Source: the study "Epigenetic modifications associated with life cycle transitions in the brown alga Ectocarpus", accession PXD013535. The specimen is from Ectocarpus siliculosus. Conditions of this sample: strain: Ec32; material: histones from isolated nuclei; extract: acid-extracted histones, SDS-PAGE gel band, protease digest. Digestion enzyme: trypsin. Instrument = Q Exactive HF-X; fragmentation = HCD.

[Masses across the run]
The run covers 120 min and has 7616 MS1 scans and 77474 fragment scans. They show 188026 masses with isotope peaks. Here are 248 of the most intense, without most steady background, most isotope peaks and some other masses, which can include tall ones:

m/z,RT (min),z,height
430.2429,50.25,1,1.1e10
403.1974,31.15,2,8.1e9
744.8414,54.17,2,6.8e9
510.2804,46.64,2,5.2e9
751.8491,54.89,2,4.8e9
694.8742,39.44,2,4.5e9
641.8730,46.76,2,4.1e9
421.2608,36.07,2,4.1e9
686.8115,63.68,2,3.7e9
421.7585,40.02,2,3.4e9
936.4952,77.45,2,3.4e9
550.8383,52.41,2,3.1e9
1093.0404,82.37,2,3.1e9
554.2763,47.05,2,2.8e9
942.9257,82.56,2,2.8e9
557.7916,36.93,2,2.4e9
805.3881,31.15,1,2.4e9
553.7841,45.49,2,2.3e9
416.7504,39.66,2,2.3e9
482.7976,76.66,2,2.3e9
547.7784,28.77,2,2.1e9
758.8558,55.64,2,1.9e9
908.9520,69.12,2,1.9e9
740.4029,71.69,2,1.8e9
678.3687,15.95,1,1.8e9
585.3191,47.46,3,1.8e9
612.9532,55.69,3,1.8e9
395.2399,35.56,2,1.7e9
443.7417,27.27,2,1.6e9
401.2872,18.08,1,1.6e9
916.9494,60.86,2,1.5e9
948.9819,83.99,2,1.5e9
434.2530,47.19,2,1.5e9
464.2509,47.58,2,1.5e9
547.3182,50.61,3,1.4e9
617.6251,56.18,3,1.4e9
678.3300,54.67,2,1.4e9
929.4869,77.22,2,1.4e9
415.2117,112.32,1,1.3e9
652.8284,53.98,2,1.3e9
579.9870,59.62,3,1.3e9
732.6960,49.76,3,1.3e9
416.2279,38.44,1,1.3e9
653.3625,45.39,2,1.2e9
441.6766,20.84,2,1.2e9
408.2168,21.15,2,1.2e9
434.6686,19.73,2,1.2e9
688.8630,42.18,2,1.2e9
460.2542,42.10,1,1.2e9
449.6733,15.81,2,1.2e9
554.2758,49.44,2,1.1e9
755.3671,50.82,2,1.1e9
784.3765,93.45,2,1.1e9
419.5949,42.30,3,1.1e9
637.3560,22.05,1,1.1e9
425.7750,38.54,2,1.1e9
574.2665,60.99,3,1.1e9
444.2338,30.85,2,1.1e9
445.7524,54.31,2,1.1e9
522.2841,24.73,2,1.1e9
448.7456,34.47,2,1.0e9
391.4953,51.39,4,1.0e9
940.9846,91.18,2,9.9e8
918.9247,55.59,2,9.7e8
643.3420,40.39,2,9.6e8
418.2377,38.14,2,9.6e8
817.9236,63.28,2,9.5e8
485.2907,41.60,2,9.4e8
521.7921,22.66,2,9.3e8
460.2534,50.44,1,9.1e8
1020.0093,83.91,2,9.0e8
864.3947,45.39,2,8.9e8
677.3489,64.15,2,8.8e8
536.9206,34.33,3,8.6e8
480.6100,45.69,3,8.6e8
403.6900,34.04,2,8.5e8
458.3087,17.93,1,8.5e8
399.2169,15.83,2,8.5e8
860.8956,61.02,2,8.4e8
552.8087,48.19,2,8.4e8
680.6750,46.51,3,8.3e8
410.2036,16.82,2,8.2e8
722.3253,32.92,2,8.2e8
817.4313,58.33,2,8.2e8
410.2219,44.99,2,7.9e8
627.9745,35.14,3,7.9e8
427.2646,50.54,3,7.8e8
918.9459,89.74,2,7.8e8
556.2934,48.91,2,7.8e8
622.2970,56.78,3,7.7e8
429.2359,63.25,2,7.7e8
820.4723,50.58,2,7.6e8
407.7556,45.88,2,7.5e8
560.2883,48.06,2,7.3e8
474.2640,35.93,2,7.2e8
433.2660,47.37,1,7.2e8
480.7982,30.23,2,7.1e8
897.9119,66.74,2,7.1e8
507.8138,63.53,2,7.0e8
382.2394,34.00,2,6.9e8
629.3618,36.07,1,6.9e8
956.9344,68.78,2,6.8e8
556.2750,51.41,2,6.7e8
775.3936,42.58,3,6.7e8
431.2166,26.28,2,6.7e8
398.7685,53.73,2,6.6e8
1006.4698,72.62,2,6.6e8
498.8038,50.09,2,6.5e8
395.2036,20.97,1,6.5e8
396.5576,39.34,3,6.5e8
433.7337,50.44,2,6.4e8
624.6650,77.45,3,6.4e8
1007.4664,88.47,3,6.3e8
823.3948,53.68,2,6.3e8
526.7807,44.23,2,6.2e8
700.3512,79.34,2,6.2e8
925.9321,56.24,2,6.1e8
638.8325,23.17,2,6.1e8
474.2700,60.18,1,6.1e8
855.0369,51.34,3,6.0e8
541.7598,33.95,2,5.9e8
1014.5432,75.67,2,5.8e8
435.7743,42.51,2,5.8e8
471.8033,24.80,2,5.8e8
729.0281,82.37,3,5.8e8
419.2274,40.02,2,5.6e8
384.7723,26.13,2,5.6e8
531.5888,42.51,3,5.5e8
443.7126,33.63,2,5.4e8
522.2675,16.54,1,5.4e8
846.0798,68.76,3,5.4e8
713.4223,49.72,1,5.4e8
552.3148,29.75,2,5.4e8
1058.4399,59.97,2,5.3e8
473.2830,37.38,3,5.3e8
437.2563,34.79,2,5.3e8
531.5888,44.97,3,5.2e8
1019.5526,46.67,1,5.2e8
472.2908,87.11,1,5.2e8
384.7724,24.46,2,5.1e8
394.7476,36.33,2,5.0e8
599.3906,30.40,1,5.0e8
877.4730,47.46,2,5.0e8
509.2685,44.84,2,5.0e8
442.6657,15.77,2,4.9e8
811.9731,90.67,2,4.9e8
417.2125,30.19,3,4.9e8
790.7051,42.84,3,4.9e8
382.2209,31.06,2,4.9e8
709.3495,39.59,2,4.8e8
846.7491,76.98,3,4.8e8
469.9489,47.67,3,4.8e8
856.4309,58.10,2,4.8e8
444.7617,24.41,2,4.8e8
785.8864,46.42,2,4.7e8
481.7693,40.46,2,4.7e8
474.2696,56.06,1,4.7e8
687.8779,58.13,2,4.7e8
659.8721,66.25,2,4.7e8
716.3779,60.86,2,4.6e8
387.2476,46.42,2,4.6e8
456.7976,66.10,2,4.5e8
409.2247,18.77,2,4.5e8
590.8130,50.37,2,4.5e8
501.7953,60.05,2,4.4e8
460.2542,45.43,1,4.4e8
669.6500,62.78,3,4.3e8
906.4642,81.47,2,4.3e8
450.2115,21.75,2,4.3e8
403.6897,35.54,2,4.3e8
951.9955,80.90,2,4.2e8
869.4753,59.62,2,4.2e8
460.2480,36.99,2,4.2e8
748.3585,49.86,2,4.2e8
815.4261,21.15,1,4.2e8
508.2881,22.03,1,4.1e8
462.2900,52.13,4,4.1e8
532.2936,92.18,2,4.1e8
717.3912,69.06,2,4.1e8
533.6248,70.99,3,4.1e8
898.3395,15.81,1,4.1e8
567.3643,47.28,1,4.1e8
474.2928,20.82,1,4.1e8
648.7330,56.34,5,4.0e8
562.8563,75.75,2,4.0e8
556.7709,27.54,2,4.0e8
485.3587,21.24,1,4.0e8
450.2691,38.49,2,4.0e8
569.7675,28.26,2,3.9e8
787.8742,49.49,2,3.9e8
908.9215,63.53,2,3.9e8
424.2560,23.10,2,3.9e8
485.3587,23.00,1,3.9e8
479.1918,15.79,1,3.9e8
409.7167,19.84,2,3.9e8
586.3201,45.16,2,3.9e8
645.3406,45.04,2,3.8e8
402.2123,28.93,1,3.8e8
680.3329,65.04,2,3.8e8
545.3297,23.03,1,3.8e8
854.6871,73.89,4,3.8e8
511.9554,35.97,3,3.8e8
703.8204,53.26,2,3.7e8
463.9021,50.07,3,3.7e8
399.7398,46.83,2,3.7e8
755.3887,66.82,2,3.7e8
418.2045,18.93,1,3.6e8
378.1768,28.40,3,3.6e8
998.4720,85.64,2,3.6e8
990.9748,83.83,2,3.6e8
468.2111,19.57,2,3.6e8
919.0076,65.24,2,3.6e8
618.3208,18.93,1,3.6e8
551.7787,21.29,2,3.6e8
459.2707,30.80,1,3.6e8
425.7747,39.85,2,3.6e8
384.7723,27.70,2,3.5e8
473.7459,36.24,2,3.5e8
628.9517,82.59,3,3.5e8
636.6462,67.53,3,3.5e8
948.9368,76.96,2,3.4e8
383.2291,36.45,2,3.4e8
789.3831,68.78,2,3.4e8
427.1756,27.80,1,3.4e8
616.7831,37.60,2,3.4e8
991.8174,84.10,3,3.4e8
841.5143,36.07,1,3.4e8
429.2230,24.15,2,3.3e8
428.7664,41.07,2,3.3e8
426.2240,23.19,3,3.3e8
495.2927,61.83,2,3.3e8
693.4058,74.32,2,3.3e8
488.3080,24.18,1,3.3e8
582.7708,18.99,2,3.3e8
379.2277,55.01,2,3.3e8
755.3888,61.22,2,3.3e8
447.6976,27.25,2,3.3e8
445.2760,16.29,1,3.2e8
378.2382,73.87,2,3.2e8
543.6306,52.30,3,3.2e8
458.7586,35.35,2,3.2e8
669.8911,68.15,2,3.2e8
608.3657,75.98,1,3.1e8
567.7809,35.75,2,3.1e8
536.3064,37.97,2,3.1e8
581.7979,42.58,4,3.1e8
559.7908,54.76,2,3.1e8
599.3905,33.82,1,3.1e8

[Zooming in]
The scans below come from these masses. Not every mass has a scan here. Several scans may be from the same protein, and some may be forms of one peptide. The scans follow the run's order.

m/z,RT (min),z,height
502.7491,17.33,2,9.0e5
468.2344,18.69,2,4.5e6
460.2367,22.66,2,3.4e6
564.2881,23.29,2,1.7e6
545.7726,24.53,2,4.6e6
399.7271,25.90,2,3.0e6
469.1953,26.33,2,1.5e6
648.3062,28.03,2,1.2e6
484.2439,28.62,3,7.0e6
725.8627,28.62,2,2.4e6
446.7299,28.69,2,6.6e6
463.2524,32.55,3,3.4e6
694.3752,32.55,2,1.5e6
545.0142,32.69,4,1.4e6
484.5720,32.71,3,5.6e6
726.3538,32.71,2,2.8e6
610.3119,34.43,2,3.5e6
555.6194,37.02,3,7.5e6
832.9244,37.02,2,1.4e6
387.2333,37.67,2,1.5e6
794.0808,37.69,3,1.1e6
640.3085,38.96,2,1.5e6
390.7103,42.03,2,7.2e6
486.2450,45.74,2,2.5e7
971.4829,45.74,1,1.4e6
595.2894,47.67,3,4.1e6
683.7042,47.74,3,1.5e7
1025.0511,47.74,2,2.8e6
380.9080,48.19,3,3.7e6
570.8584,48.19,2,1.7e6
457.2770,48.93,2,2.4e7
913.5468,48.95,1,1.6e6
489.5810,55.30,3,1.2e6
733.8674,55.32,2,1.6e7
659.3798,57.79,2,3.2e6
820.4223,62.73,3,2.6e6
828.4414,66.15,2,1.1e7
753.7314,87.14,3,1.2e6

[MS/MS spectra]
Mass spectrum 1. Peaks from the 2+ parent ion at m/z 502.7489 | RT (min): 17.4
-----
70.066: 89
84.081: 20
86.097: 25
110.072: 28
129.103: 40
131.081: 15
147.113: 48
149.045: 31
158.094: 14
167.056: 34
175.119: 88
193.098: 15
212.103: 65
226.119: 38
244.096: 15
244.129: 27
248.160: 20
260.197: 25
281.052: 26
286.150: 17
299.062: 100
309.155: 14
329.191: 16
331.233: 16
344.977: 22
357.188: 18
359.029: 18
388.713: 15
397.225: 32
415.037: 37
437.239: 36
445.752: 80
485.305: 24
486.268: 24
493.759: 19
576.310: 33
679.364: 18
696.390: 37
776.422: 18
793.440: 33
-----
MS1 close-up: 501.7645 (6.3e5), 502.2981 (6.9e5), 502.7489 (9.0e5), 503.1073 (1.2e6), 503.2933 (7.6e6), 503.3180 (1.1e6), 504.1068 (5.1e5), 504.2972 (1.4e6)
Identified fragments: {"y1 +R": 175.119, "y6": 576.310, "y7^2+ +H": 357.188, "y1-NH3": 158.094, "a2": 193.098, "imm. H": 110.072}
Putative peptide: GYAHSTAAAR (fairly confident, 90%)
Protein: glycerol-3-phosphate dehydrogenase (GPD, D7FI31)

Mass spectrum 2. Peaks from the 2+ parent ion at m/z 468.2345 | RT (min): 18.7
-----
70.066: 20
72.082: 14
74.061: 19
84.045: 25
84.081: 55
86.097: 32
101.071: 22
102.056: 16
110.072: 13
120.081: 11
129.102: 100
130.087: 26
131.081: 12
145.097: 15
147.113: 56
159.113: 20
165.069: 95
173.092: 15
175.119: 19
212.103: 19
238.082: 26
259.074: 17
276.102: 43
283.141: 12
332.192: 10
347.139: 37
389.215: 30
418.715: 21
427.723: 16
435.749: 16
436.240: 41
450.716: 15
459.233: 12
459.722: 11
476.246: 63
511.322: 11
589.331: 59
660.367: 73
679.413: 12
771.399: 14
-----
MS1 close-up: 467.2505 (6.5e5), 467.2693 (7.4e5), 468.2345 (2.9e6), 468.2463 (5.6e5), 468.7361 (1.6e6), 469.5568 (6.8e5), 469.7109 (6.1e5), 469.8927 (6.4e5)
Identified fragments: {"y1 +K": 147.113, "y3 +GQ": 332.192, "y4 +G": 389.215, "y5 +S": 476.246, "y6 +L": 589.331, "y7 +A": 660.367, "b2 +M[+15.9949]Q": 276.102, "b3 +A": 347.139, "y1-H2O": 129.102, "y1-NH3": 130.087, "y8-NH3": 771.399, "b2-CH4SO": 212.103, "b2-NH3": 259.074, "b3-CH4SO": 283.141, "p-H2O^2+": 459.233, "p-NH3^2+": 459.722, "imm. Q-NH3": 84.045, "imm. K-NH3": 84.081, "imm. L/I": 86.097, "imm. Q": 101.071}
Putative peptide: M[+15.9949]QALSGGQK (confident, 99%)
Protein: Elongation factor 3 (Esi_0003_0273, D7FW62)

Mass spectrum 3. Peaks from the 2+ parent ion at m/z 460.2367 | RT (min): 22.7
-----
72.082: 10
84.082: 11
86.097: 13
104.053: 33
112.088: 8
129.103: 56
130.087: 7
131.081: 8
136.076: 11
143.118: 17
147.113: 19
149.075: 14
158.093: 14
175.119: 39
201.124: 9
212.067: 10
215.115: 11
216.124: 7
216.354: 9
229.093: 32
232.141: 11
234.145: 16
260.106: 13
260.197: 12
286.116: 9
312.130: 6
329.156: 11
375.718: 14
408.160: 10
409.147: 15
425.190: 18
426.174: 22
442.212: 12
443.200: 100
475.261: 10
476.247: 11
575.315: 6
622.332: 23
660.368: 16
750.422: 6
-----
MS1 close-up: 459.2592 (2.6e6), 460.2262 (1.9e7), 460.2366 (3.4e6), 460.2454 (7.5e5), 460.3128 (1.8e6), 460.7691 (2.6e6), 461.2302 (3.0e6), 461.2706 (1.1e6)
Relative to scan 2, the neutral mass is about 16.00 Da lighter. Shared peaks include that scan's y1, y5 and y7. Moved by the same mass: scan 2's b2 to 260.106.
Identified fragments: {"y1 +K": 147.113, "y5": 476.247, "y7 +AL": 660.368, "b2 +MQ": 260.106, "y1-H2O": 129.103, "y1-NH3": 130.087, "imm. K-NH3": 84.082, "imm. L/I": 86.097, "imm. M": 104.053}
Putative peptide: MQALSGGQK (fairly confident, 90%)
Protein: Elongation factor 3 (Esi_0003_0273, D7FW62)

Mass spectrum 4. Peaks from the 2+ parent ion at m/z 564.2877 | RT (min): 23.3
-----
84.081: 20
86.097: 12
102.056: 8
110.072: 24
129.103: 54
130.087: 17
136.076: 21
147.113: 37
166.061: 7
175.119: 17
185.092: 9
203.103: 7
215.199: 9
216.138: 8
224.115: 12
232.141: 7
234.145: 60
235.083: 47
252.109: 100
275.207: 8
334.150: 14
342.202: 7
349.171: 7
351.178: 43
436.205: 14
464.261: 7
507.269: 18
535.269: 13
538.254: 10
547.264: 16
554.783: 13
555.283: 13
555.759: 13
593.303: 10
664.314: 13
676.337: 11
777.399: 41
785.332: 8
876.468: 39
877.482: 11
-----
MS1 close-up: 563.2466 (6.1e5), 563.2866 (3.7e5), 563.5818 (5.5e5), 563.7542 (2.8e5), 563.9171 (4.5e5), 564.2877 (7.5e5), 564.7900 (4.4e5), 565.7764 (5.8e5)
Identified fragments: {"y1 +K": 147.113, "y2 +S": 234.145, "y3 +D": 349.171, "y4 +S": 436.205, "y5 +V": 535.269, "y6 +E": 664.314, "y7 +I": 777.399, "y8 +V": 876.468, "y9^2+ +H": 507.269, "b2 +NH": 252.109, "b3 +V": 351.178, "b4 +I": 464.261, "b5 +E": 593.303, "y1-H2O": 129.103, "y1-NH3": 130.087, "b2-NH3": 235.083, "b3-NH3": 334.150, "a2": 224.115, "p-H2O^2+": 555.283, "internal VIE": 342.202, "imm. K-NH3": 84.081, "imm. L/I": 86.097, "imm. E": 102.056, "imm. H": 110.072}
Putative peptide: NHVIEVSDSK (confident, 99%)
Protein: glycerol-3-phosphate dehydrogenase (GPD, D7FI31)

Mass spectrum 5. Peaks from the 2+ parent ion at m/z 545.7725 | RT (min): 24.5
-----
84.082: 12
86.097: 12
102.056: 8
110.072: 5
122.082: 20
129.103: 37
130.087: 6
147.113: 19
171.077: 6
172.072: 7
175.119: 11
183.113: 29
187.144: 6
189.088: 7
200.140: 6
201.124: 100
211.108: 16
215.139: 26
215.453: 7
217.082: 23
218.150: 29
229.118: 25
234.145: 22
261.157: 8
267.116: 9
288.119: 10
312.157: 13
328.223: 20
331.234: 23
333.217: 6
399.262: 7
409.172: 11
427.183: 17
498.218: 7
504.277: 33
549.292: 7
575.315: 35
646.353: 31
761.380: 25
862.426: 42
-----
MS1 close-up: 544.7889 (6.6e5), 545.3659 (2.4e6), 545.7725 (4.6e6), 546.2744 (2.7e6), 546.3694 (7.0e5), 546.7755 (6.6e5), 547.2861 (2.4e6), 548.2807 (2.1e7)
Identified fragments: {"y1 +K": 147.113, "y2 +S": 234.145, "y3 +V": 333.217, "y5 +GN": 504.277, "y6 +A": 575.315, "y7 +A": 646.353, "y8 +D": 761.380, "y9 +T": 862.426, "b2 +EV": 229.118, "y1-H2O": 129.103, "y1-NH3": 130.087, "b2-H2O": 211.108, "b3-H2O": 312.157, "b4-H2O": 427.183, "b5-H2O": 498.218, "a1": 102.056, "a2": 201.124, "internal GN": 172.072, "internal TD-CO": 189.088, "internal TD": 217.082, "internal TDA": 288.119, "imm. K-NH3": 84.082}
Putative peptide: EVTDAAGNVSK (confident, 99%)
Protein: Elongation factor 3 (Esi_0003_0273, D7FW62)

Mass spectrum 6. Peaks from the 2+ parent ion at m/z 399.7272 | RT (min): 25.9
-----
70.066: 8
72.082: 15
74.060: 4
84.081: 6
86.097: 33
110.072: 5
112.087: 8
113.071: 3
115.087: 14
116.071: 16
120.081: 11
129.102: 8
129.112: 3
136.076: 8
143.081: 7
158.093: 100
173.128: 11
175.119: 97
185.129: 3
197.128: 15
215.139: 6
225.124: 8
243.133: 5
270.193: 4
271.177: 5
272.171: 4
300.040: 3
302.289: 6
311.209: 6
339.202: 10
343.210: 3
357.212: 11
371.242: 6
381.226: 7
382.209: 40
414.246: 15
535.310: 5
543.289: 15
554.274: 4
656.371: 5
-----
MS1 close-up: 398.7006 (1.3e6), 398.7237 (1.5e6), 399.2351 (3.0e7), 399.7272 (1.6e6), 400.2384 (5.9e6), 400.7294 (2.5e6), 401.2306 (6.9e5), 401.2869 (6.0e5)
Identified fragments: {"y1 +R": 175.119, "y2 +P": 272.171, "y3 +A": 343.210, "y4 +A": 414.246, "y5 +E": 543.289, "y6 +L": 656.371, "b2 +AA": 143.081, "y1-NH3": 158.093, "a2": 115.087, "internal AL": 185.129, "internal LE-CO": 215.139, "internal LE-H2O": 225.124, "internal LE": 243.133, "imm. P": 70.066, "imm. L/I": 86.097, "imm. R-NH3": 112.087, "imm. R": 129.112}
Putative peptide: AALEAAPR (confident, 99%)
Protein: glycerol-3-phosphate dehydrogenase (GPD, D7FI31)

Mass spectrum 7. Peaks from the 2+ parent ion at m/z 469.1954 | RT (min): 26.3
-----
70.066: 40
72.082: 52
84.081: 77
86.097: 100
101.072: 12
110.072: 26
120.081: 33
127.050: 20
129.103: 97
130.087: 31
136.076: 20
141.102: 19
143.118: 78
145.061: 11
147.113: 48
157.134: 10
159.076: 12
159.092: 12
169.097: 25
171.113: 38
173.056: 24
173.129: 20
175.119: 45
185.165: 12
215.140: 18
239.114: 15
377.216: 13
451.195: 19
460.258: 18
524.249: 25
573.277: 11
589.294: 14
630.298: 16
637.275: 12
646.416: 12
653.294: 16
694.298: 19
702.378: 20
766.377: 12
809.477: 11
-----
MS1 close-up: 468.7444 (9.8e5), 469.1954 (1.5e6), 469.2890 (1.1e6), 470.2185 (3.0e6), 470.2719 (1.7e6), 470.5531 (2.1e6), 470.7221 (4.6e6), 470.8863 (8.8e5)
Identified fragments: {"y1 +R": 175.119, "y3 +M[+15.9949]E": 451.195, "y4 +W": 637.275, "y5 +G": 694.298, "b2 +GD": 173.056, "y4-CH4SO": 573.277, "y5-CH4SO": 630.298, "a2": 145.061, "imm. W": 159.092}
Putative peptide: GDAGWM[+15.9949]ER (fairly confident, 90%)
Protein: Elongation factor 3 (Esi_0003_0273, D7FW62)

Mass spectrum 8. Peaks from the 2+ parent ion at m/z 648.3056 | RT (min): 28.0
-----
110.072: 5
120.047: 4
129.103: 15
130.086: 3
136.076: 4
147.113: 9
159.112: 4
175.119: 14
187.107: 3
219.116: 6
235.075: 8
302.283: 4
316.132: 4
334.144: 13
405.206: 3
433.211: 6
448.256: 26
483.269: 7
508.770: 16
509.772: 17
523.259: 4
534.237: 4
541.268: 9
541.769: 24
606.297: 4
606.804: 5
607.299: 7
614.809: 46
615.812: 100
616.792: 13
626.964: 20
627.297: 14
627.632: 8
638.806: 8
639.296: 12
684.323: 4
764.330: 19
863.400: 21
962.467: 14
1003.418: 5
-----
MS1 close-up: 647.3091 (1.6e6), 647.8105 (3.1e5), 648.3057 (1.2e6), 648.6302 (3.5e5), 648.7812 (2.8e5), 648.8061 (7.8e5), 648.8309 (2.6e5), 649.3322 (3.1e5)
Identified fragments: {"y1 +K": 147.113, "y4 +EEE": 534.237, "y6 +TE": 764.330, "y7 +V": 863.400, "y8 +V": 962.467, "b2 +VS": 187.107, "b3 +M[+15.9949]": 334.144, "b4 +V": 433.211, "y1-H2O": 129.103, "y1-NH3": 130.086, "b3-H2O": 316.132, "a2": 159.112, "p-H2O^2+": 639.296}
Putative peptide: VSM[+15.9949]VVTEEEEK (confident, 99%)
Protein: Elongation factor 3 (Esi_0003_0273, D7FW62)

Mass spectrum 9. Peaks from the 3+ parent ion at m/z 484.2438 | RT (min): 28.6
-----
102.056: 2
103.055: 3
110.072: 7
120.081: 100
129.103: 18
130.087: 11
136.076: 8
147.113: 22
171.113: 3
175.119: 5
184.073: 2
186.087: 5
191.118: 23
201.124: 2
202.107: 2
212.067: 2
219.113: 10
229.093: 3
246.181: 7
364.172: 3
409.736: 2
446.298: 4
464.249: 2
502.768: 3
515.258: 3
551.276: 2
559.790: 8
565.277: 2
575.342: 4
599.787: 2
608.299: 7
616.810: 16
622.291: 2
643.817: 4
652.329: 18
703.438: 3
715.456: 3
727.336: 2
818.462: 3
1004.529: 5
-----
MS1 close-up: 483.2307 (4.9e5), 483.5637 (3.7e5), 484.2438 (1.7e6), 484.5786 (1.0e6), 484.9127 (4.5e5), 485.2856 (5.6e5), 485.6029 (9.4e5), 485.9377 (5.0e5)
Identified fragments: {"y1 +K": 147.113, "y2 +V": 246.181, "y4 +SL": 446.298, "y5 +E": 575.342, "y6 +K": 703.438, "y7 +D": 818.462, "y7^2+": 409.736, "y9 +GE": 1004.529, "y9^2+": 502.768, "y10^2+ +N": 559.790, "y11^2+ +N": 616.810, "y12^2+ +A": 652.329, "b2 +FA": 219.113, "y1-H2O": 129.103, "y1-NH3": 130.087, "y10-NH3^2+": 551.276, "y11-NH3^2+": 608.299, "a2": 191.118, "internal AN": 186.087, "internal SL": 201.124, "internal NN": 229.093, "imm. E": 102.056, "imm. F": 120.081}
Putative peptide: FANNGEDKESLVK (confident, 99%)
Protein: Elongation factor 3 (Esi_0003_0273, D7FW62)

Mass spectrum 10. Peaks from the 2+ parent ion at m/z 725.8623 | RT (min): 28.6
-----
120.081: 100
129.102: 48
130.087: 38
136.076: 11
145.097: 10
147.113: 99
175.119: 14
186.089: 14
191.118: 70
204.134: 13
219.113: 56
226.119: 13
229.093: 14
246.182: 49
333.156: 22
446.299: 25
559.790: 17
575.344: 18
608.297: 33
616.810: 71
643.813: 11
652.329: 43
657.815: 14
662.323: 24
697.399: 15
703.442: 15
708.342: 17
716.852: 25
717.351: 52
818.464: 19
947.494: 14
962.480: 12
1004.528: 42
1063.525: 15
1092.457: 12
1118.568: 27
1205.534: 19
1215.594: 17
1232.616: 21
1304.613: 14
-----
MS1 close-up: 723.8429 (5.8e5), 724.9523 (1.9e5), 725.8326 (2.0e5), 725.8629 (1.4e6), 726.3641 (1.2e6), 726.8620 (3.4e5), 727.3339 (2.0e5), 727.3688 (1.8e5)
Same neutral mass as scan 9, in a different charge state and at about the same time. The peaks in common include that scan's y4, y5, y6, y7, y9, y10^2+, y11^2+ and y12^2+.
Identified fragments: {"y1 +K": 147.113, "y2 +V": 246.182, "y4 +SL": 446.299, "y5 +E": 575.344, "y6 +K": 703.442, "y7 +D": 818.464, "y9 +GE": 1004.528, "y10 +N": 1118.568, "y10^2+": 559.790, "y11 +N": 1232.616, "y11^2+": 616.810, "y12^2+ +A": 652.329, "b2 +FA": 219.113, "b3 +N": 333.156, "b10": 1092.457, "b11 +L": 1205.534, "b12 +V": 1304.613, "y1-H2O": 129.102, "y1-NH3": 130.087, "y11-NH3": 1215.594, "y11-NH3^2+": 608.297, "a2": 191.118, "p-H2O^2+": 716.852, "p-NH3^2+": 717.351, "internal AN": 186.089, "internal NN": 229.093, "imm. F": 120.081}
Putative peptide: FANNGEDKESLVK (confident, 99%)
Protein: Elongation factor 3 (Esi_0003_0273, D7FW62)

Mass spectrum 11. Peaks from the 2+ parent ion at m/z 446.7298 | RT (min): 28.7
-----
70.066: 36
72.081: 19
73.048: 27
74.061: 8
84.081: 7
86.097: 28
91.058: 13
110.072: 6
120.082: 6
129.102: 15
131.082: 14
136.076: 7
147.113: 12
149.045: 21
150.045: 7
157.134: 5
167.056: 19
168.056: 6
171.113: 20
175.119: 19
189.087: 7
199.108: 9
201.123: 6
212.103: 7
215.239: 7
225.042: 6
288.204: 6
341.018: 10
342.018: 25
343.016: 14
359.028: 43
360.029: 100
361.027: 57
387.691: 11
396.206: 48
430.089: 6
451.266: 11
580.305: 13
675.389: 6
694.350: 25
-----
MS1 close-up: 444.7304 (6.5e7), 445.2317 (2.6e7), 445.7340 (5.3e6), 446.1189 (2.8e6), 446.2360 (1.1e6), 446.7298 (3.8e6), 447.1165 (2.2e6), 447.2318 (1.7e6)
Identified fragments: {"y1 +R": 175.119, "y2 +I": 288.204, "y3 +Y": 451.266, "y4 +E": 580.305, "y5 +N": 694.350, "y6^2+ +P": 396.206, "b2 +TP": 199.108, "y6-NH3^2+": 387.691, "a1": 74.061, "a2": 171.113, "imm. P": 70.066, "imm. L/I": 86.097, "imm. Y": 136.076}
Putative peptide: TPNEYIR (confident, 99%)
Protein: Elongation factor 3 (Esi_0003_0273, D7FW62)

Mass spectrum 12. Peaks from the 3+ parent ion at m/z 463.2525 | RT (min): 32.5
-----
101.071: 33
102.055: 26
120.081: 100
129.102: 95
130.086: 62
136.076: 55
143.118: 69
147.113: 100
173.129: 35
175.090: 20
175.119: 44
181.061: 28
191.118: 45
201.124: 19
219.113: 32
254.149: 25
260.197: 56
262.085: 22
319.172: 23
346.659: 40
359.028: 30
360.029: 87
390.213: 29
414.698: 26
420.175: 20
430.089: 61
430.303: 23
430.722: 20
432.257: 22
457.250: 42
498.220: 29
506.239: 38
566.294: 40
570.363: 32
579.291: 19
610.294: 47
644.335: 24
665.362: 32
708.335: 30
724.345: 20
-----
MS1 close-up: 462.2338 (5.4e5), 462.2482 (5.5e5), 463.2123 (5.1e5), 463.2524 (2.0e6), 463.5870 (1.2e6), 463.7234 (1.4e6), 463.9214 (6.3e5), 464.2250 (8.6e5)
Identified fragments: {"y1 +K": 147.113, "y2 +I": 260.197, "y4 +AV": 430.303, "y1-H2O": 129.102, "y1-NH3": 130.086, "b4-NH3": 498.220, "b9-H2O^2+": 506.239, "a1": 101.071, "p-H2O^3+": 457.250, "imm. E": 102.055}
Putative peptide: QDEK[+14.0157]ISDQAVIK (doubtful, 15%); alternatively QD[+14.0157]EKISDQAVIK (doubtful, 10%); alternatively QDE[+14.0157]KISDQAVIK (doubtful, 5%); alternatively something else (leaning, 70%)
Positional isomers that this scan does not fully resolve.
Protein: Elongation factor 3 (Esi_0003_0273, D7FW62), if the peptide is right

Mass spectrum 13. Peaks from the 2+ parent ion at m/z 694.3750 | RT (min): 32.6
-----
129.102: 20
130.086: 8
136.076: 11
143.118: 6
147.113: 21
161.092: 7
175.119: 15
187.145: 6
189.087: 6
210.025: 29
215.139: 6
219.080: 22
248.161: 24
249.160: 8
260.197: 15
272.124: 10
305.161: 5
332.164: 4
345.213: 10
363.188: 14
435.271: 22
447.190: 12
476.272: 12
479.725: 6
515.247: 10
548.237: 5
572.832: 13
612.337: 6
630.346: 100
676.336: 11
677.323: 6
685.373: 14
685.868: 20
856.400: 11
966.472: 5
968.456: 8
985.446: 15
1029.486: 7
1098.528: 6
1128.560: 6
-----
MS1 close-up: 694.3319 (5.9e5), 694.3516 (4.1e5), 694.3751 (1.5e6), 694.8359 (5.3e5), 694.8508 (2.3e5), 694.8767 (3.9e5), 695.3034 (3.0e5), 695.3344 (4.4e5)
Identified fragments: {"y1 +K": 147.113, "y2 +I": 260.197, "y10^2+": 572.832, "y11^2+ +D": 630.346, "b4": 515.247, "b8^2+": 479.725, "b9 +A": 1029.486, "b10 +V": 1128.560, "y1-H2O": 129.102, "y1-NH3": 130.086, "p-H2O^2+": 685.373, "p-NH3^2+": 685.868}
Putative peptide: QDEK[+14.0157]ISDQAVIK (tentative, 45%); alternatively QDE[+14.0157]KISDQAVIK (doubtful, 20%); alternatively QDEKISD[+14.0157]QAVIK (doubtful, 15%); alternatively something else (doubtful, 20%)
Positional isomers that this scan does not fully resolve.
Protein: Elongation factor 3 (Esi_0003_0273, D7FW62)

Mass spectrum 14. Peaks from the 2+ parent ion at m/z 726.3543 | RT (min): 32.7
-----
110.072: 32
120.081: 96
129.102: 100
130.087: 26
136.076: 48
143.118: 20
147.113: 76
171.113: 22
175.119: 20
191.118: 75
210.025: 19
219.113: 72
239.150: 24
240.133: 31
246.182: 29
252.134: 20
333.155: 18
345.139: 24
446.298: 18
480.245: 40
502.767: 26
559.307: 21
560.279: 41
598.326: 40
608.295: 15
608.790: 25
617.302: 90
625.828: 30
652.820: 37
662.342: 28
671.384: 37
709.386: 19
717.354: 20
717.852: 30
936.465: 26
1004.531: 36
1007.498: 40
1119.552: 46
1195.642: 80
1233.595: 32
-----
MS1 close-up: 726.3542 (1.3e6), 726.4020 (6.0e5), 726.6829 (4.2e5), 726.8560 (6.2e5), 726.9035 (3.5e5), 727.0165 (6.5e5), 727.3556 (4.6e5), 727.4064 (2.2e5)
Compared with scan 10, the neutral mass is about 0.98 Da heavier. The peaks in common include that scan's b2, b3, y1, y2, y4 and y9. Shifted by that mass, divided by the ion's charge: scan 10's y10 to 1119.552, y10^2+ to 560.279, y11 to 1233.595, y11^2+ to 617.302, y12^2+ to 652.820.
Identified fragments: {"y1 +K": 147.113, "y2 +V": 246.182, "y4 +SL": 446.298, "y9": 1004.531, "y9^2+": 502.767, "y10 +N[+0.9840]": 1119.552, "y10^2+": 560.279, "y11 +N": 1233.595, "y11^2+": 617.302, "y12^2+ +A": 652.820, "b2 +FA": 219.113, "b3 +N": 333.155, "y1-H2O": 129.102, "y1-NH3": 130.087, "y11-H2O^2+": 608.295, "y11-NH3^2+": 608.790, "a2": 191.118, "p-H2O^2+": 717.354, "imm. F": 120.081, "p-H2O^2+ 13C": 717.852}
Putative peptide: FANN[+0.9840]GEDKESLVK (confident, 99%)
Protein: Elongation factor 3 (Esi_0003_0273, D7FW62)

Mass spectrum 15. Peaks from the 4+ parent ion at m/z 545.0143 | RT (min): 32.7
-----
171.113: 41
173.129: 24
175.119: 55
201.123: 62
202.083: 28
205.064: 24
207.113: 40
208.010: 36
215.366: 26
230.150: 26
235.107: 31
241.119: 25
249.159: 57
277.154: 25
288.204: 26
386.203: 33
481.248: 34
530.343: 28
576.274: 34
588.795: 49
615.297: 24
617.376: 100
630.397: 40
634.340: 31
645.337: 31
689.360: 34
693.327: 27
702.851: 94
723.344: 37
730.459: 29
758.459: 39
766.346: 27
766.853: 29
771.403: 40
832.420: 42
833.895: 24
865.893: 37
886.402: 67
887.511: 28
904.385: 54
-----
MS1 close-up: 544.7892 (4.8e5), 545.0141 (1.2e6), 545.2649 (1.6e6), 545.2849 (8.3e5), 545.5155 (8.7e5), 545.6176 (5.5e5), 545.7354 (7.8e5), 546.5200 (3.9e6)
Identified fragments: {"y12^2+": 766.346, "y14^2+ +AQ": 865.893, "y15^3+ +L": 615.297, "y17^3+ +AY": 693.327, "b2 +VA": 171.113, "y4-CH4SO": 481.248, "y14-CH4SO^2+": 833.895, "y12^2+ 13C": 766.853}
Putative peptide: VAYLAQHAFHHIEDHM[+15.9949]NK (fairly confident, 90%)
Protein: Elongation factor 3 (Esi_0003_0273, D7FW62)
Probable co-eluting peptide: TKDLSDEDISNLRK/3 at m/z 545.28, with b2 230.150, y4 530.343, y5 617.376, y6 730.459, b8 904.385

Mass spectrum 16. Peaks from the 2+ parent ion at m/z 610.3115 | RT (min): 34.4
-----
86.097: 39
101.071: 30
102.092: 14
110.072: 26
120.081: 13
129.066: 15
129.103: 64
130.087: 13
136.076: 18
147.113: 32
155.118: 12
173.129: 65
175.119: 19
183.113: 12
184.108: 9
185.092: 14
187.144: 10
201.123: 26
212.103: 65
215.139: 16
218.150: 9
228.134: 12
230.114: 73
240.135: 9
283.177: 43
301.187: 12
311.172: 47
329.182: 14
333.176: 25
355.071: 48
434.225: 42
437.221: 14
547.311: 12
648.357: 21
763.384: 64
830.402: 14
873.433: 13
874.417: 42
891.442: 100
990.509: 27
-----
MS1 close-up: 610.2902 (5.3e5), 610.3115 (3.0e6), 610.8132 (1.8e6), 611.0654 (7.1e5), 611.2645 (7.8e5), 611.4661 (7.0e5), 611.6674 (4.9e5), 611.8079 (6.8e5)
Identified fragments: {"y1 +K": 147.113, "y3 +GE": 333.176, "y4 +T": 434.225, "y5 +I": 547.311, "y6 +T": 648.357, "y7 +D": 763.384, "y8 +Q": 891.442, "y9 +V": 990.509, "b2 +GA": 129.066, "b3 +T": 230.114, "b4 +V": 329.182, "y1-H2O": 129.103, "y1-NH3": 130.087, "y8-H2O": 873.433, "y8-NH3": 874.417, "y8-H2O^2+": 437.221, "b3-H2O": 212.103, "b4-H2O": 311.172, "a2": 101.071, "a4": 301.187, "internal TV-CO": 173.129, "internal TV-H2O": 183.113, "internal TI-CO": 187.144, "internal TV": 201.123, "internal TI": 215.139, "internal VQ": 228.134, "imm. L/I": 86.097}
Putative peptide: GATVQDTITGEK (confident, 99%)
Protein: glycerol-3-phosphate dehydrogenase (GPD, D7FI31)

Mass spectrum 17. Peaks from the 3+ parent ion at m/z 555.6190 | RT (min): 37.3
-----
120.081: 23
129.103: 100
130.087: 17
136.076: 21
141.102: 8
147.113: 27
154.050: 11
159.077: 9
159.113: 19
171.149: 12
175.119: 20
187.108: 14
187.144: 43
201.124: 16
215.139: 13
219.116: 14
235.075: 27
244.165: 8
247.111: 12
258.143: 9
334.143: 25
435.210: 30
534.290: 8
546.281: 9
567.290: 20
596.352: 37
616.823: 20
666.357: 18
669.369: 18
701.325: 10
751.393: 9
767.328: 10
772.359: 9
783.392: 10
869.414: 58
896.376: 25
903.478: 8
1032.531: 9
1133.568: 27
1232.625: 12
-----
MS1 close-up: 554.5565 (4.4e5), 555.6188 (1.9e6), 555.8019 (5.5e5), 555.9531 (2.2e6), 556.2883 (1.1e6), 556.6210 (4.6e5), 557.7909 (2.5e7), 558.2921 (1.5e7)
Relative to scan 8, the neutral mass is about 369.24 Da heavier. Shared peaks include that scan's b2, b3 and y1. Moved by the same mass: scan 8's y4 to 903.478 (y7 here), y6 to 1133.568 (y9 here).
Identified fragments: {"y1 +K": 147.113, "y7": 903.478, "y8 +E": 1032.531, "y9 +T": 1133.568, "y9^2+": 567.290, "y10^2+ +V": 616.823, "y11^2+ +V": 666.357, "y13^2+ +SM[+15.9949]": 783.392, "b2 +VS": 187.108, "b3 +M[+15.9949]": 334.143, "y1-H2O": 129.103, "y1-NH3": 130.087, "y2-NH3": 258.143, "y13-CH4SO^2+": 751.393, "a2": 159.113, "p-CH4SO^3+": 534.290}
Putative peptide: VSM[+15.9949]VVTEEEEKLQK (confident, 99%)
Protein: Elongation factor 3 (Esi_0003_0273, D7FW62)

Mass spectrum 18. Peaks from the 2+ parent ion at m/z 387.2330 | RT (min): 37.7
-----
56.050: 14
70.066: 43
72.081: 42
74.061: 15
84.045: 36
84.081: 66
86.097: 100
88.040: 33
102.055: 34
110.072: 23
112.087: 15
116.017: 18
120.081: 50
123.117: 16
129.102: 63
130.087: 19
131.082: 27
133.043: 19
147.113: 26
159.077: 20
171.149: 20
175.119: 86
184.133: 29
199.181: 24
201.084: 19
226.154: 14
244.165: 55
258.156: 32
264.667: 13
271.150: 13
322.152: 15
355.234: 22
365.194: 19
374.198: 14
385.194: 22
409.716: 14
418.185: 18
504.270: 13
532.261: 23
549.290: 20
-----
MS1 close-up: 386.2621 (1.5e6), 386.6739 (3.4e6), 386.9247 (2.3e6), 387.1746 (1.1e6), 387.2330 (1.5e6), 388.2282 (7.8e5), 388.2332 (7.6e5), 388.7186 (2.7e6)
Identified fragments: {"y1 +K": 147.113, "y2 +P": 244.165, "y1-H2O": 129.102, "y1-NH3": 130.087, "y2-H2O": 226.154, "p-CH4SO^2+": 355.234, "imm. P": 70.066, "imm. V": 72.081, "imm. K-NH3": 84.081, "imm. L/I": 86.097}
Putative peptide: M[+15.9949]GLIVPK (doubtful, 35%); alternatively something else (leaning, 65%)
Protein: glycerol-3-phosphate dehydrogenase (GPD, D7FI31), if the peptide is right

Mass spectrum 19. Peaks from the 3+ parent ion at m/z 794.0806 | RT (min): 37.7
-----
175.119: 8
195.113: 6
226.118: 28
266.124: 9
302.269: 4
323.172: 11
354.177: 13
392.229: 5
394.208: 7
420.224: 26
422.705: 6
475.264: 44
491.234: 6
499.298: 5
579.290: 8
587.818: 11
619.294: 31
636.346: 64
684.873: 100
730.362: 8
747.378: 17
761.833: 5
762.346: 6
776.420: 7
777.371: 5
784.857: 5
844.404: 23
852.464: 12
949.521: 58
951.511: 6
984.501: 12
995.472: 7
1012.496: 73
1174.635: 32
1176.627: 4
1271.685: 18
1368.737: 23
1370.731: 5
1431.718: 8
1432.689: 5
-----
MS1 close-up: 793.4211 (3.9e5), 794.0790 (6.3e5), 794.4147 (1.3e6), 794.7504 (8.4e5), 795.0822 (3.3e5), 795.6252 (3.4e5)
Identified fragments: {"y1 +R": 175.119, "y4 +PQV": 499.298, "y7 +PQQ": 852.464, "y8 +P": 949.521, "y8^2+": 475.264, "y10 +PQ": 1174.635, "y10^2+": 587.818, "y11 +P": 1271.685, "y11^2+": 636.346, "y12 +P": 1368.737, "y12^2+": 684.873, "b2 +HQ": 266.124, "b4 +PQ": 491.234, "b5 +Q": 619.294, "b7 +PQ": 844.404, "b7^2+": 422.705, "b9 +PA": 1012.496, "b13": 1431.718, "b9-NH3": 995.472, "a9": 984.501, "internal PP": 195.113, "internal QP": 226.118, "internal PQP": 323.172, "internal QPQ": 354.177, "internal PQPA": 394.208, "internal PPPQ": 420.224, "internal PQQPQ": 579.290}
Putative peptide: HQPQQPQPAPPPQPPQQPQVR (confident, 99%)
Protein: mRNA-decapping enzyme-like protein (Esi_0489_0024, D7G2V2)

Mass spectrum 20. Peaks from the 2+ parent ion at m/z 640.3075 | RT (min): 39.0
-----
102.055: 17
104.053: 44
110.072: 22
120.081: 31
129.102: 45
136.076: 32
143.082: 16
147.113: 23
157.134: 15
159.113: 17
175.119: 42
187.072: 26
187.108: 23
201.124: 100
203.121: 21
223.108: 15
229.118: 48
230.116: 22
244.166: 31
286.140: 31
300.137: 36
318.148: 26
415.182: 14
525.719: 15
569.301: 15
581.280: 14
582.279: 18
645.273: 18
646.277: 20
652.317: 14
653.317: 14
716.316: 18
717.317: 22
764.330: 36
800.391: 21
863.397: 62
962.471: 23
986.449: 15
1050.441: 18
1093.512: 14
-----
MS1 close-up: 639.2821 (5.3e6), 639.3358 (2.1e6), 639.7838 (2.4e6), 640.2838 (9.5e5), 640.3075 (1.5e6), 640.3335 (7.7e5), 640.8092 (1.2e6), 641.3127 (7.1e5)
Against scan 8, this peptide measures about 16.00 Da lighter. Shared peaks include that scan's b2, y1, y6, y7 and y8. Shifted by that mass: scan 8's b3 to 318.148.
Identified fragments: {"y1 +K": 147.113, "y6": 764.330, "y7 +V": 863.397, "y8 +V": 962.471, "y9 +M": 1093.512, "b2 +VS": 187.108, "b3 +M": 318.148, "y1-H2O": 129.102, "y5-H2O": 645.273, "b3-H2O": 300.137, "b9-H2O": 986.449, "a2": 159.113, "imm. E": 102.055, "imm. M": 104.053}
Putative peptide: VSMVVTEEEEK (confident, 99%)
Protein: Elongation factor 3 (Esi_0003_0273, D7FW62)

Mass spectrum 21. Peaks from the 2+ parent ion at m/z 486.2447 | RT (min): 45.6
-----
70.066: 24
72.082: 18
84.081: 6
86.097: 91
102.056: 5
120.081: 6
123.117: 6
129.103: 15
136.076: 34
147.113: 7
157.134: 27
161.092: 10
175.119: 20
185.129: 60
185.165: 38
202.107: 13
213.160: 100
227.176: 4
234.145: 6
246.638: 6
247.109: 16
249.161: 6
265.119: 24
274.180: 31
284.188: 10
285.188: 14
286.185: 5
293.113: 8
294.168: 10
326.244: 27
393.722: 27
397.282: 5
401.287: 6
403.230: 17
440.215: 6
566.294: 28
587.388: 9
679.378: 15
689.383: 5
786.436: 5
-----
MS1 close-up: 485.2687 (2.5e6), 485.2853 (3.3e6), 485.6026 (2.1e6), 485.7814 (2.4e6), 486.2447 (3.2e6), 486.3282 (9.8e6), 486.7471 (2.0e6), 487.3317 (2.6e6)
Identified fragments: {"y1 +R": 175.119, "y3 +EV": 403.230, "y4 +Y": 566.294, "y5 +L": 679.378, "b2 +EY": 293.113, "a1": 102.056, "a2": 265.119, "internal YLY": 440.215, "imm. V": 72.082, "imm. L/I": 86.097, "imm. Y": 136.076}
Putative peptide: EYLYEVR (fairly confident, 95%)
Protein: Elongation factor 3 (Esi_0003_0273, D7FW62)

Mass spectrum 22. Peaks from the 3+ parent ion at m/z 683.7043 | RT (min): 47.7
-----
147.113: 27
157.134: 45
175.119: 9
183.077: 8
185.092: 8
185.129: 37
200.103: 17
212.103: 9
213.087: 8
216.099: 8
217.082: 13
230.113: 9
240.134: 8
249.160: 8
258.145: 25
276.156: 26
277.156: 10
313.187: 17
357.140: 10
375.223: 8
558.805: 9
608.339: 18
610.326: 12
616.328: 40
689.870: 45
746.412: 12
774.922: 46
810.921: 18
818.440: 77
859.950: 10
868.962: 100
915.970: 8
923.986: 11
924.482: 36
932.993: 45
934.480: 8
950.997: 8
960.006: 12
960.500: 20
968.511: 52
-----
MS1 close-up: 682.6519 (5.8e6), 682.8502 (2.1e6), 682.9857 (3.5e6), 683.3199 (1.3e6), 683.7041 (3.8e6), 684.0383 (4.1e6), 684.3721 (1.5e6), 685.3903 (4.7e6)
Identified fragments: {"y1 +K": 147.113, "y2 +E": 276.156, "y3 +V": 375.223, "y9": 960.500, "y10^2+ +R": 558.805, "y11^2+ +V": 608.339, "y12^2+ +Y": 689.870, "y13^2+ +L": 746.412, "y14^2+ +G": 774.922, "y15^2+ +S": 818.440, "y16^2+ +T": 868.962, "y17^2+ +Q": 932.993, "y18^2+ +A": 968.511, "b2 +IA": 185.129, "b3 +Q": 313.187, "y2-H2O": 258.145, "y16-H2O^2+": 859.950, "y17-H2O^2+": 923.986, "y17-NH3^2+": 924.482, "y18-NH3^2+": 960.006, "a2": 157.134, "internal AQ": 200.103, "internal QT-H2O": 212.103, "internal QT": 230.113, "internal LY-CO": 249.160, "internal LY": 277.156}
Putative peptide: IAQTSGLYVRPLSSSNVEK (confident, 99%)
Protein: Elongation factor 3 (Esi_0003_0273, D7FW62)

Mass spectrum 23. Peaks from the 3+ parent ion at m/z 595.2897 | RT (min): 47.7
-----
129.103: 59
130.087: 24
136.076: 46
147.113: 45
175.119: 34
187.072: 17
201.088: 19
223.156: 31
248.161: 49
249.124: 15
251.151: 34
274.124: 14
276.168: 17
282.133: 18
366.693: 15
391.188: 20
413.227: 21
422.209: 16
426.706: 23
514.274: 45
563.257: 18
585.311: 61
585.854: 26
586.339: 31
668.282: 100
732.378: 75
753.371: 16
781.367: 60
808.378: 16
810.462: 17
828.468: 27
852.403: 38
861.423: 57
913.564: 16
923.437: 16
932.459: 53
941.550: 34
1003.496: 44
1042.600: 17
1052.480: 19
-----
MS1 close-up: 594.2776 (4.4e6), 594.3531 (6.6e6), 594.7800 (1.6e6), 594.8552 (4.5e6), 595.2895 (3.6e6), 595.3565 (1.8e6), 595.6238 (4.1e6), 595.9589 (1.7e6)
Identified fragments: {"y1 +R": 175.119, "y2 +T": 276.168, "y3 +H": 413.227, "y4 +T": 514.274, "y5 +A": 585.311, "y6 +F": 732.378, "y6^2+": 366.693, "y7 +E": 861.423, "y8 +A": 932.459, "y9 +A": 1003.496, "b2 +HL": 251.151, "b6": 668.282, "b7 +L": 781.367, "b7^2+": 391.188, "b8 +A": 852.403, "b8^2+": 426.706, "b9 +A": 923.437, "b10 +E": 1052.480, "y4-NH3^2+": 249.124, "y7-H2O^2+": 422.209, "a2": 223.156, "a7": 753.371, "internal AD": 187.072, "internal AE": 201.088}
Putative peptide: HLADC[+71.0371]GLAAEFATHTR (leaning, 70%); alternatively something else (doubtful, 30%)
Protein: Elongation factor 3 (Esi_0003_0273, D7FW62), if the peptide is right

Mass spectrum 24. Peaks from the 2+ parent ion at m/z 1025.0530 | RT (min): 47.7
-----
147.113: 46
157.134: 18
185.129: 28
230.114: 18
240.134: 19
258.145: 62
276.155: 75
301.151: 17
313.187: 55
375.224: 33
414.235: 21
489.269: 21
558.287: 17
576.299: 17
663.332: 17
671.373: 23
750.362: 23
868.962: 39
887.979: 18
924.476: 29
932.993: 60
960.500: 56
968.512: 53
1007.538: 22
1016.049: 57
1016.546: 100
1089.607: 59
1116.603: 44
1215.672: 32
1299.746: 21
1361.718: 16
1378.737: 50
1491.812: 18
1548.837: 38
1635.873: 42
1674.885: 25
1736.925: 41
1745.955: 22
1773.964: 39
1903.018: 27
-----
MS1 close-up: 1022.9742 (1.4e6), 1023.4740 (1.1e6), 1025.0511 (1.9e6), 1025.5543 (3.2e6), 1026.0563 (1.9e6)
Same neutral mass as scan 22, in a different charge state and at about the same time. Recurring here: that scan's b3, y1, y2, y3, y9, y16^2+, y17^2+ and y18^2+.
Identified fragments: {"y1 +K": 147.113, "y2 +E": 276.155, "y3 +V": 375.224, "y4 +N": 489.269, "y5 +S": 576.299, "y6 +S": 663.332, "y7 +S": 750.362, "y9 +PL": 960.500, "y10 +R": 1116.603, "y11 +V": 1215.672, "y12 +Y": 1378.737, "y13 +L": 1491.812, "y14 +G": 1548.837, "y15 +S": 1635.873, "y16 +T": 1736.925, "y16^2+": 868.962, "y17^2+ +Q": 932.993, "y18^2+ +A": 968.512, "b2 +IA": 185.129, "b3 +Q": 313.187, "b4 +T": 414.235, "b6 +SG": 558.287, "b7 +L": 671.373, "b10 +YVR": 1089.607, "b12 +PL": 1299.746, "b16": 1674.885, "b17 +V": 1773.964, "y2-H2O": 258.145, "y12-NH3": 1361.718, "y17-NH3^2+": 924.476, "a2": 157.134, "a17": 1745.955, "p-H2O^2+": 1016.049, "p-NH3^2+": 1016.546, "internal QT": 230.114, "internal AQT": 301.151}
Putative peptide: IAQTSGLYVRPLSSSNVEK (confident, 99%)
Protein: Elongation factor 3 (Esi_0003_0273, D7FW62)

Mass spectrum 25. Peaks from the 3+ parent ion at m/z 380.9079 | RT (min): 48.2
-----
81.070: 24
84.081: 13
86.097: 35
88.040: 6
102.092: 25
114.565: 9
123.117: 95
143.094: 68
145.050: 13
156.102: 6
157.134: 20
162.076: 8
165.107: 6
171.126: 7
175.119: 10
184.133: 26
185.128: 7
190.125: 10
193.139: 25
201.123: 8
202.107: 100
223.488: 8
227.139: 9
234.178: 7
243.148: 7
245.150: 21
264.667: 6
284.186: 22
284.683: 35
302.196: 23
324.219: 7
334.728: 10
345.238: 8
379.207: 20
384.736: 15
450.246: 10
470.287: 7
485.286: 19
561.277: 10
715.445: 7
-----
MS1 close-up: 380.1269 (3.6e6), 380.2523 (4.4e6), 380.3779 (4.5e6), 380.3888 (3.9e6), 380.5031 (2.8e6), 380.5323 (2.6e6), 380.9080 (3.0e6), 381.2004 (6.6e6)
Identified fragments: {"y1 +R": 175.119, "y6": 715.445, "b2 +AL": 185.128, "y8-NH3^2+": 470.287, "a2": 157.134, "imm. K-NH3": 84.081, "imm. L/I": 86.097}
Putative peptide: ALQIAEIVKR (fairly confident, 90%)
Protein: glycerol-3-phosphate dehydrogenase (GPD, D7FI31)

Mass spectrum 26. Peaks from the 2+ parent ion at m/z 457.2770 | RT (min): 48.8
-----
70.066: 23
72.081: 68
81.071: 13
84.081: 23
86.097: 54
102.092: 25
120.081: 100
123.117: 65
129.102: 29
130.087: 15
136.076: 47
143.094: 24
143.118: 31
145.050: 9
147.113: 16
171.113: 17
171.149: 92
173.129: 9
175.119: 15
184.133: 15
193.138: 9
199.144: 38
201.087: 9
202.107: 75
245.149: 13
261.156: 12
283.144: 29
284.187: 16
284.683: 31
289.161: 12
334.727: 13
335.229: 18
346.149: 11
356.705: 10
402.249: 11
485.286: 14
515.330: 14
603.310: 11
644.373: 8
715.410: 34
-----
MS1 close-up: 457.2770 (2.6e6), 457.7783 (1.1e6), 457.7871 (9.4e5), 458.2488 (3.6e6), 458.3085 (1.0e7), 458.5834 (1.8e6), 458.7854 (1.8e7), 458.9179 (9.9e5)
Identified fragments: {"y1 +R": 175.119, "y3 +GG": 289.161, "y4 +L": 402.249, "y5 +L": 515.330, "y6 +E": 644.373, "y7 +A": 715.410, "b2 +VV": 199.144, "a2": 171.149, "imm. V": 72.081, "imm. L/I": 86.097}
Putative peptide: VVAELLGGR (confident, 99%)
Protein: Elongation factor 3 (Esi_0003_0273, D7FW62)

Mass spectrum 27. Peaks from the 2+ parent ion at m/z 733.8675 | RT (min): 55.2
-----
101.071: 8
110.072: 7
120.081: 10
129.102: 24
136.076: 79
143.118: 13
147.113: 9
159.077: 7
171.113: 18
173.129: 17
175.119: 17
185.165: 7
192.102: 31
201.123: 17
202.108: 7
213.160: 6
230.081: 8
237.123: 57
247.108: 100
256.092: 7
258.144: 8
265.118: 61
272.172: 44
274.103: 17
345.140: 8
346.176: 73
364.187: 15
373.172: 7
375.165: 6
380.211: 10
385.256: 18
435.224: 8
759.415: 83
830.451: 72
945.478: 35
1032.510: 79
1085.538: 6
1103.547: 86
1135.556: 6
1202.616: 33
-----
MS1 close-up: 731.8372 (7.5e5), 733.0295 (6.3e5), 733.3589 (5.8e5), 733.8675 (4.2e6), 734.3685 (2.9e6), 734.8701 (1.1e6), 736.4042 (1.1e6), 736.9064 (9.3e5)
Identified fragments: {"y1 +R": 175.119, "y2 +P": 272.172, "y3 +L": 385.256, "y6 +PNY": 759.415, "y6^2+": 380.211, "y7 +A": 830.451, "y8 +D": 945.478, "y9 +S": 1032.510, "y10 +A": 1103.547, "y11 +V": 1202.616, "b2 +YT": 265.118, "b3 +V": 364.187, "b4 +A": 435.224, "y10-H2O": 1085.538, "b2-H2O": 247.108, "b3-H2O": 346.176, "a2": 237.123, "internal VA-CO": 143.118, "internal AS": 159.077, "internal VA": 171.113, "internal TV-CO": 173.129, "internal TV": 201.123, "internal ASD-H2O": 256.092, "internal VAS": 258.144, "internal ASD": 274.103, "internal ASDA": 345.140, "internal VASD": 373.172, "internal PNY": 375.165, "imm. Y": 136.076}
Putative peptide: YTVASDAPNYLPR (confident, 99%)
Protein: Elongation factor 3 (Esi_0003_0273, D7FW62)

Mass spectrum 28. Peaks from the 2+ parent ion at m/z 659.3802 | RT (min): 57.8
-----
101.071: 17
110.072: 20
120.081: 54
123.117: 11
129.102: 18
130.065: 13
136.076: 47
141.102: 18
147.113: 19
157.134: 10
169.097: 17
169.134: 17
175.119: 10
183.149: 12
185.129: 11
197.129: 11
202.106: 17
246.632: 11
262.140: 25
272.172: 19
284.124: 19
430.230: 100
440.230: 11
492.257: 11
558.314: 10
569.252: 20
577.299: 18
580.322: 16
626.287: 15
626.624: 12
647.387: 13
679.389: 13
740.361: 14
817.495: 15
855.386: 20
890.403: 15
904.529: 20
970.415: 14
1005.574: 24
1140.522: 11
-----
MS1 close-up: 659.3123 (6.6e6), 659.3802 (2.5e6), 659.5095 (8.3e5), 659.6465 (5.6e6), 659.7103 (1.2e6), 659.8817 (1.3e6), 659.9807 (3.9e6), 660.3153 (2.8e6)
Relative to scan 24, the neutral mass is about 731.35 Da lighter. Recurring here: that scan's b2. Moved by the same mass: that scan's y12 to 647.387 (y5 here), y14 to 817.495 (y7 here), y15 to 904.529 (y8 here), y16 to 1005.574 (y9 here).
Identified fragments: {"y5": 647.387, "y7 +GL": 817.495, "y8 +S": 904.529, "y9 +T": 1005.574, "b2 +IA": 185.129, "y10-H2O^2+": 558.314, "a2": 157.134, "imm. Q": 101.071, "imm. Y": 136.076}
Putative peptide: IAQTSGLYVRPL (fairly confident, 90%)
Protein: Elongation factor 3 (Esi_0003_0273, D7FW62)

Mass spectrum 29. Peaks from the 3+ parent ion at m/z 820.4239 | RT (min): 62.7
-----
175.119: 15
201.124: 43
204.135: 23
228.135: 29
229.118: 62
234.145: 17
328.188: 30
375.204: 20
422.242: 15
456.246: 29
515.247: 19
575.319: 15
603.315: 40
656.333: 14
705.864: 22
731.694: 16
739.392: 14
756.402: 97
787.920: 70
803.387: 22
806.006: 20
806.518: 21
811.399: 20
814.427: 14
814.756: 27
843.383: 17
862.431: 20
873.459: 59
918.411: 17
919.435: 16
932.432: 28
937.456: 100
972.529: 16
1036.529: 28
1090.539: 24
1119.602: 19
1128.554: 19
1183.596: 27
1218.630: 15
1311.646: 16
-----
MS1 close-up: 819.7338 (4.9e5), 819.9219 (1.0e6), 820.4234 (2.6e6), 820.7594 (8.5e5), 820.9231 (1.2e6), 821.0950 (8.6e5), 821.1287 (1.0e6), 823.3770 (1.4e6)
Identified fragments: -
Putative peptide: unknown

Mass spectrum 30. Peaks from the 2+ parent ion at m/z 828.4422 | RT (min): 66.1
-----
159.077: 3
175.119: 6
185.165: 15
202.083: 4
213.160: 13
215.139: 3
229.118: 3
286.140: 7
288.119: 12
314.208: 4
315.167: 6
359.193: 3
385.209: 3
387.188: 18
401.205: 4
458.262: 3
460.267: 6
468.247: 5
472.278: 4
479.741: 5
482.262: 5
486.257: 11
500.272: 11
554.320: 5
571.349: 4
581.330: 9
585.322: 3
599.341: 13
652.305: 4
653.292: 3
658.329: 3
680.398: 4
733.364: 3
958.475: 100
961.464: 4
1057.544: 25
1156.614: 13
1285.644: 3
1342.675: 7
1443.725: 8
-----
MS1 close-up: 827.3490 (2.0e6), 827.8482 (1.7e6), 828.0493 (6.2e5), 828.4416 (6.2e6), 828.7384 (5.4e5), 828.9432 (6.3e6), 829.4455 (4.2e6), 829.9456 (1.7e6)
Identified fragments: {"y1 +R": 175.119, "y3 +VW": 460.267, "y6 +TGD": 733.364, "y8 +PQ": 958.475, "y8^2+": 479.741, "y9 +V": 1057.544, "y10 +V": 1156.614, "y11 +E": 1285.644, "y12 +G": 1342.675, "y13 +T": 1443.725, "b2 +VL": 213.160, "b3 +T": 314.208, "b5 +GE": 500.272, "b6 +V": 599.341, "b5-H2O": 482.262, "b6-H2O": 581.330, "b7-H2O": 680.398, "a2": 185.165, "a5": 472.278, "a6": 571.349, "internal TG": 159.077, "internal LT": 215.139, "internal EV": 229.118, "internal GEV": 286.140, "internal TGE": 288.119, "internal GEVV": 385.209, "internal TGEV": 387.188, "internal LTGE": 401.205}
Putative peptide: VLTGEVVPQTGDVWR (confident, 99%)
Protein: Elongation factor 3 (Esi_0003_0273, D7FW62)

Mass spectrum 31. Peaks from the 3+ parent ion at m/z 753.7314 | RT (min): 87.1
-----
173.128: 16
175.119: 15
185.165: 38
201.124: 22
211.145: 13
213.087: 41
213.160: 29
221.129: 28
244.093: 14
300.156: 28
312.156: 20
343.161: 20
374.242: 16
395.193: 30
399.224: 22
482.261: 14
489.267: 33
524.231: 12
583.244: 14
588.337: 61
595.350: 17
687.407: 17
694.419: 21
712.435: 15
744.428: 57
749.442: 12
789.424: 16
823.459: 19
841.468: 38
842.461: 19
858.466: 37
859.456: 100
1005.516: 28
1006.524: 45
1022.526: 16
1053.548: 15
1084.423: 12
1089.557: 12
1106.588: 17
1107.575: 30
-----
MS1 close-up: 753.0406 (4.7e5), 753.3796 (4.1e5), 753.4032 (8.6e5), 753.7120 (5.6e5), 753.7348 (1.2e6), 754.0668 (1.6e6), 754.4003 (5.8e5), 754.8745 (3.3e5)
Identified fragments: -
Putative peptide: unidentified
Seems to contain ions of: VLGELTVEPDVTFNGVVDQVK/3 at m/z 753.40, with b2 213.160, y3 374.242, b4 399.224, y4 489.267, y5 588.337, y6 687.407, y7 744.428, b8 841.468, y8 858.466, b10 1053.548, y10 1106.588

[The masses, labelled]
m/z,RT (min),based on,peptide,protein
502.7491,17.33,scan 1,GYAHSTAAAR,GPD
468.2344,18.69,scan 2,M[+15.9949]QALSGGQK,Elongation factor 3 (D7FW62)
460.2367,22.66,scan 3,MQALSGGQK,Elongation factor 3 (D7FW62)
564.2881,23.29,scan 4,NHVIEVSDSK,GPD
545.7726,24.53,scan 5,EVTDAAGNVSK,Elongation factor 3 (D7FW62)
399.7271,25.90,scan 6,AALEAAPR,GPD
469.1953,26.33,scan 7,GDAGWM[+15.9949]ER,Elongation factor 3 (D7FW62)
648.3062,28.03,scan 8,VSM[+15.9949]VVTEEEEK,Elongation factor 3 (D7FW62)
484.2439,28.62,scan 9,FANNGEDKESLVK,Elongation factor 3 (D7FW62)
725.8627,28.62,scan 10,FANNGEDKESLVK,Elongation factor 3 (D7FW62)
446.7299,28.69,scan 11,TPNEYIR,Elongation factor 3 (D7FW62)
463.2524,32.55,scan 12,QDEK[+14.0157]ISDQAVIK (only a guess),"Elongation factor 3 (D7FW62), if the peptide is right"
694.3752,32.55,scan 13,QDEK[+14.0157]ISDQAVIK (site uncertain),Elongation factor 3 (D7FW62)
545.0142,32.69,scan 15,VAYLAQHAFHHIEDHM[+15.9949]NK,Elongation factor 3 (D7FW62)
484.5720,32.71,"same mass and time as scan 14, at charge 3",FANN[+0.9840]GEDKESLVK,Elongation factor 3 (D7FW62)
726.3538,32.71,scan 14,FANN[+0.9840]GEDKESLVK,Elongation factor 3 (D7FW62)
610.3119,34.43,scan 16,GATVQDTITGEK,GPD
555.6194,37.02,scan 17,VSM[+15.9949]VVTEEEEKLQK,Elongation factor 3 (D7FW62)
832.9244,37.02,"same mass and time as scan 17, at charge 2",VSM[+15.9949]VVTEEEEKLQK,Elongation factor 3 (D7FW62)
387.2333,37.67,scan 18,M[+15.9949]GLIVPK (only a guess),"GPD, if the peptide is right"
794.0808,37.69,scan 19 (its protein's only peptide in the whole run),HQPQQPQPAPPPQPPQQPQVR,mRNA-decapping enzyme-like protein (D7G2V2) (rests on one peptide)
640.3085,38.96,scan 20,VSMVVTEEEEK,Elongation factor 3 (D7FW62)
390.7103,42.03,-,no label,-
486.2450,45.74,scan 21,EYLYEVR,Elongation factor 3 (D7FW62)
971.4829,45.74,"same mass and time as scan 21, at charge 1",EYLYEVR,Elongation factor 3 (D7FW62)
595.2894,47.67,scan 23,HLADC[+71.0371]GLAAEFATHTR (uncertain),"Elongation factor 3 (D7FW62), if the peptide is right"
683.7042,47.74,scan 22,IAQTSGLYVRPLSSSNVEK,Elongation factor 3 (D7FW62)
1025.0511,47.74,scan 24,IAQTSGLYVRPLSSSNVEK,Elongation factor 3 (D7FW62)
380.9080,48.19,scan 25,ALQIAEIVKR,GPD
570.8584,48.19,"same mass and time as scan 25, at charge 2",ALQIAEIVKR,GPD
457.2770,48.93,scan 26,VVAELLGGR,Elongation factor 3 (D7FW62)
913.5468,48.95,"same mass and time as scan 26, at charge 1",VVAELLGGR,Elongation factor 3 (D7FW62)
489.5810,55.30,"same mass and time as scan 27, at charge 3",YTVASDAPNYLPR,Elongation factor 3 (D7FW62)
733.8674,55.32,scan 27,YTVASDAPNYLPR,Elongation factor 3 (D7FW62)
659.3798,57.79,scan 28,IAQTSGLYVRPL,Elongation factor 3 (D7FW62)
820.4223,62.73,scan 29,no label,-
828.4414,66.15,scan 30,VLTGEVVPQTGDVWR,Elongation factor 3 (D7FW62)
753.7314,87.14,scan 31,no label,-

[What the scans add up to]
- Scans 1, 4, 6, 16 and 25: 5 peptides of glycerol-3-phosphate dehydrogenase (GPD, D7FI31). These scans cover residues 117-128, 270-279, 369-378, 381-390 and 432-439 of its 483 residues. Scan 18 may belong here too.
- Scans 2, 3, 5, 7, 8, 9, 10, 11, 13, 14, 15, 17, 20, 21, 22, 24, 26, 27, 28 and 30: 15 peptides of Elongation factor 3 (Esi_0003_0273, D7FW62). These scans cover residues 711-725, 731-755, 758-784, 805-813, 820-839, 858-876, 893-901 and 974-1004 of its 1048 residues. Scans 12 and 23 may belong here too.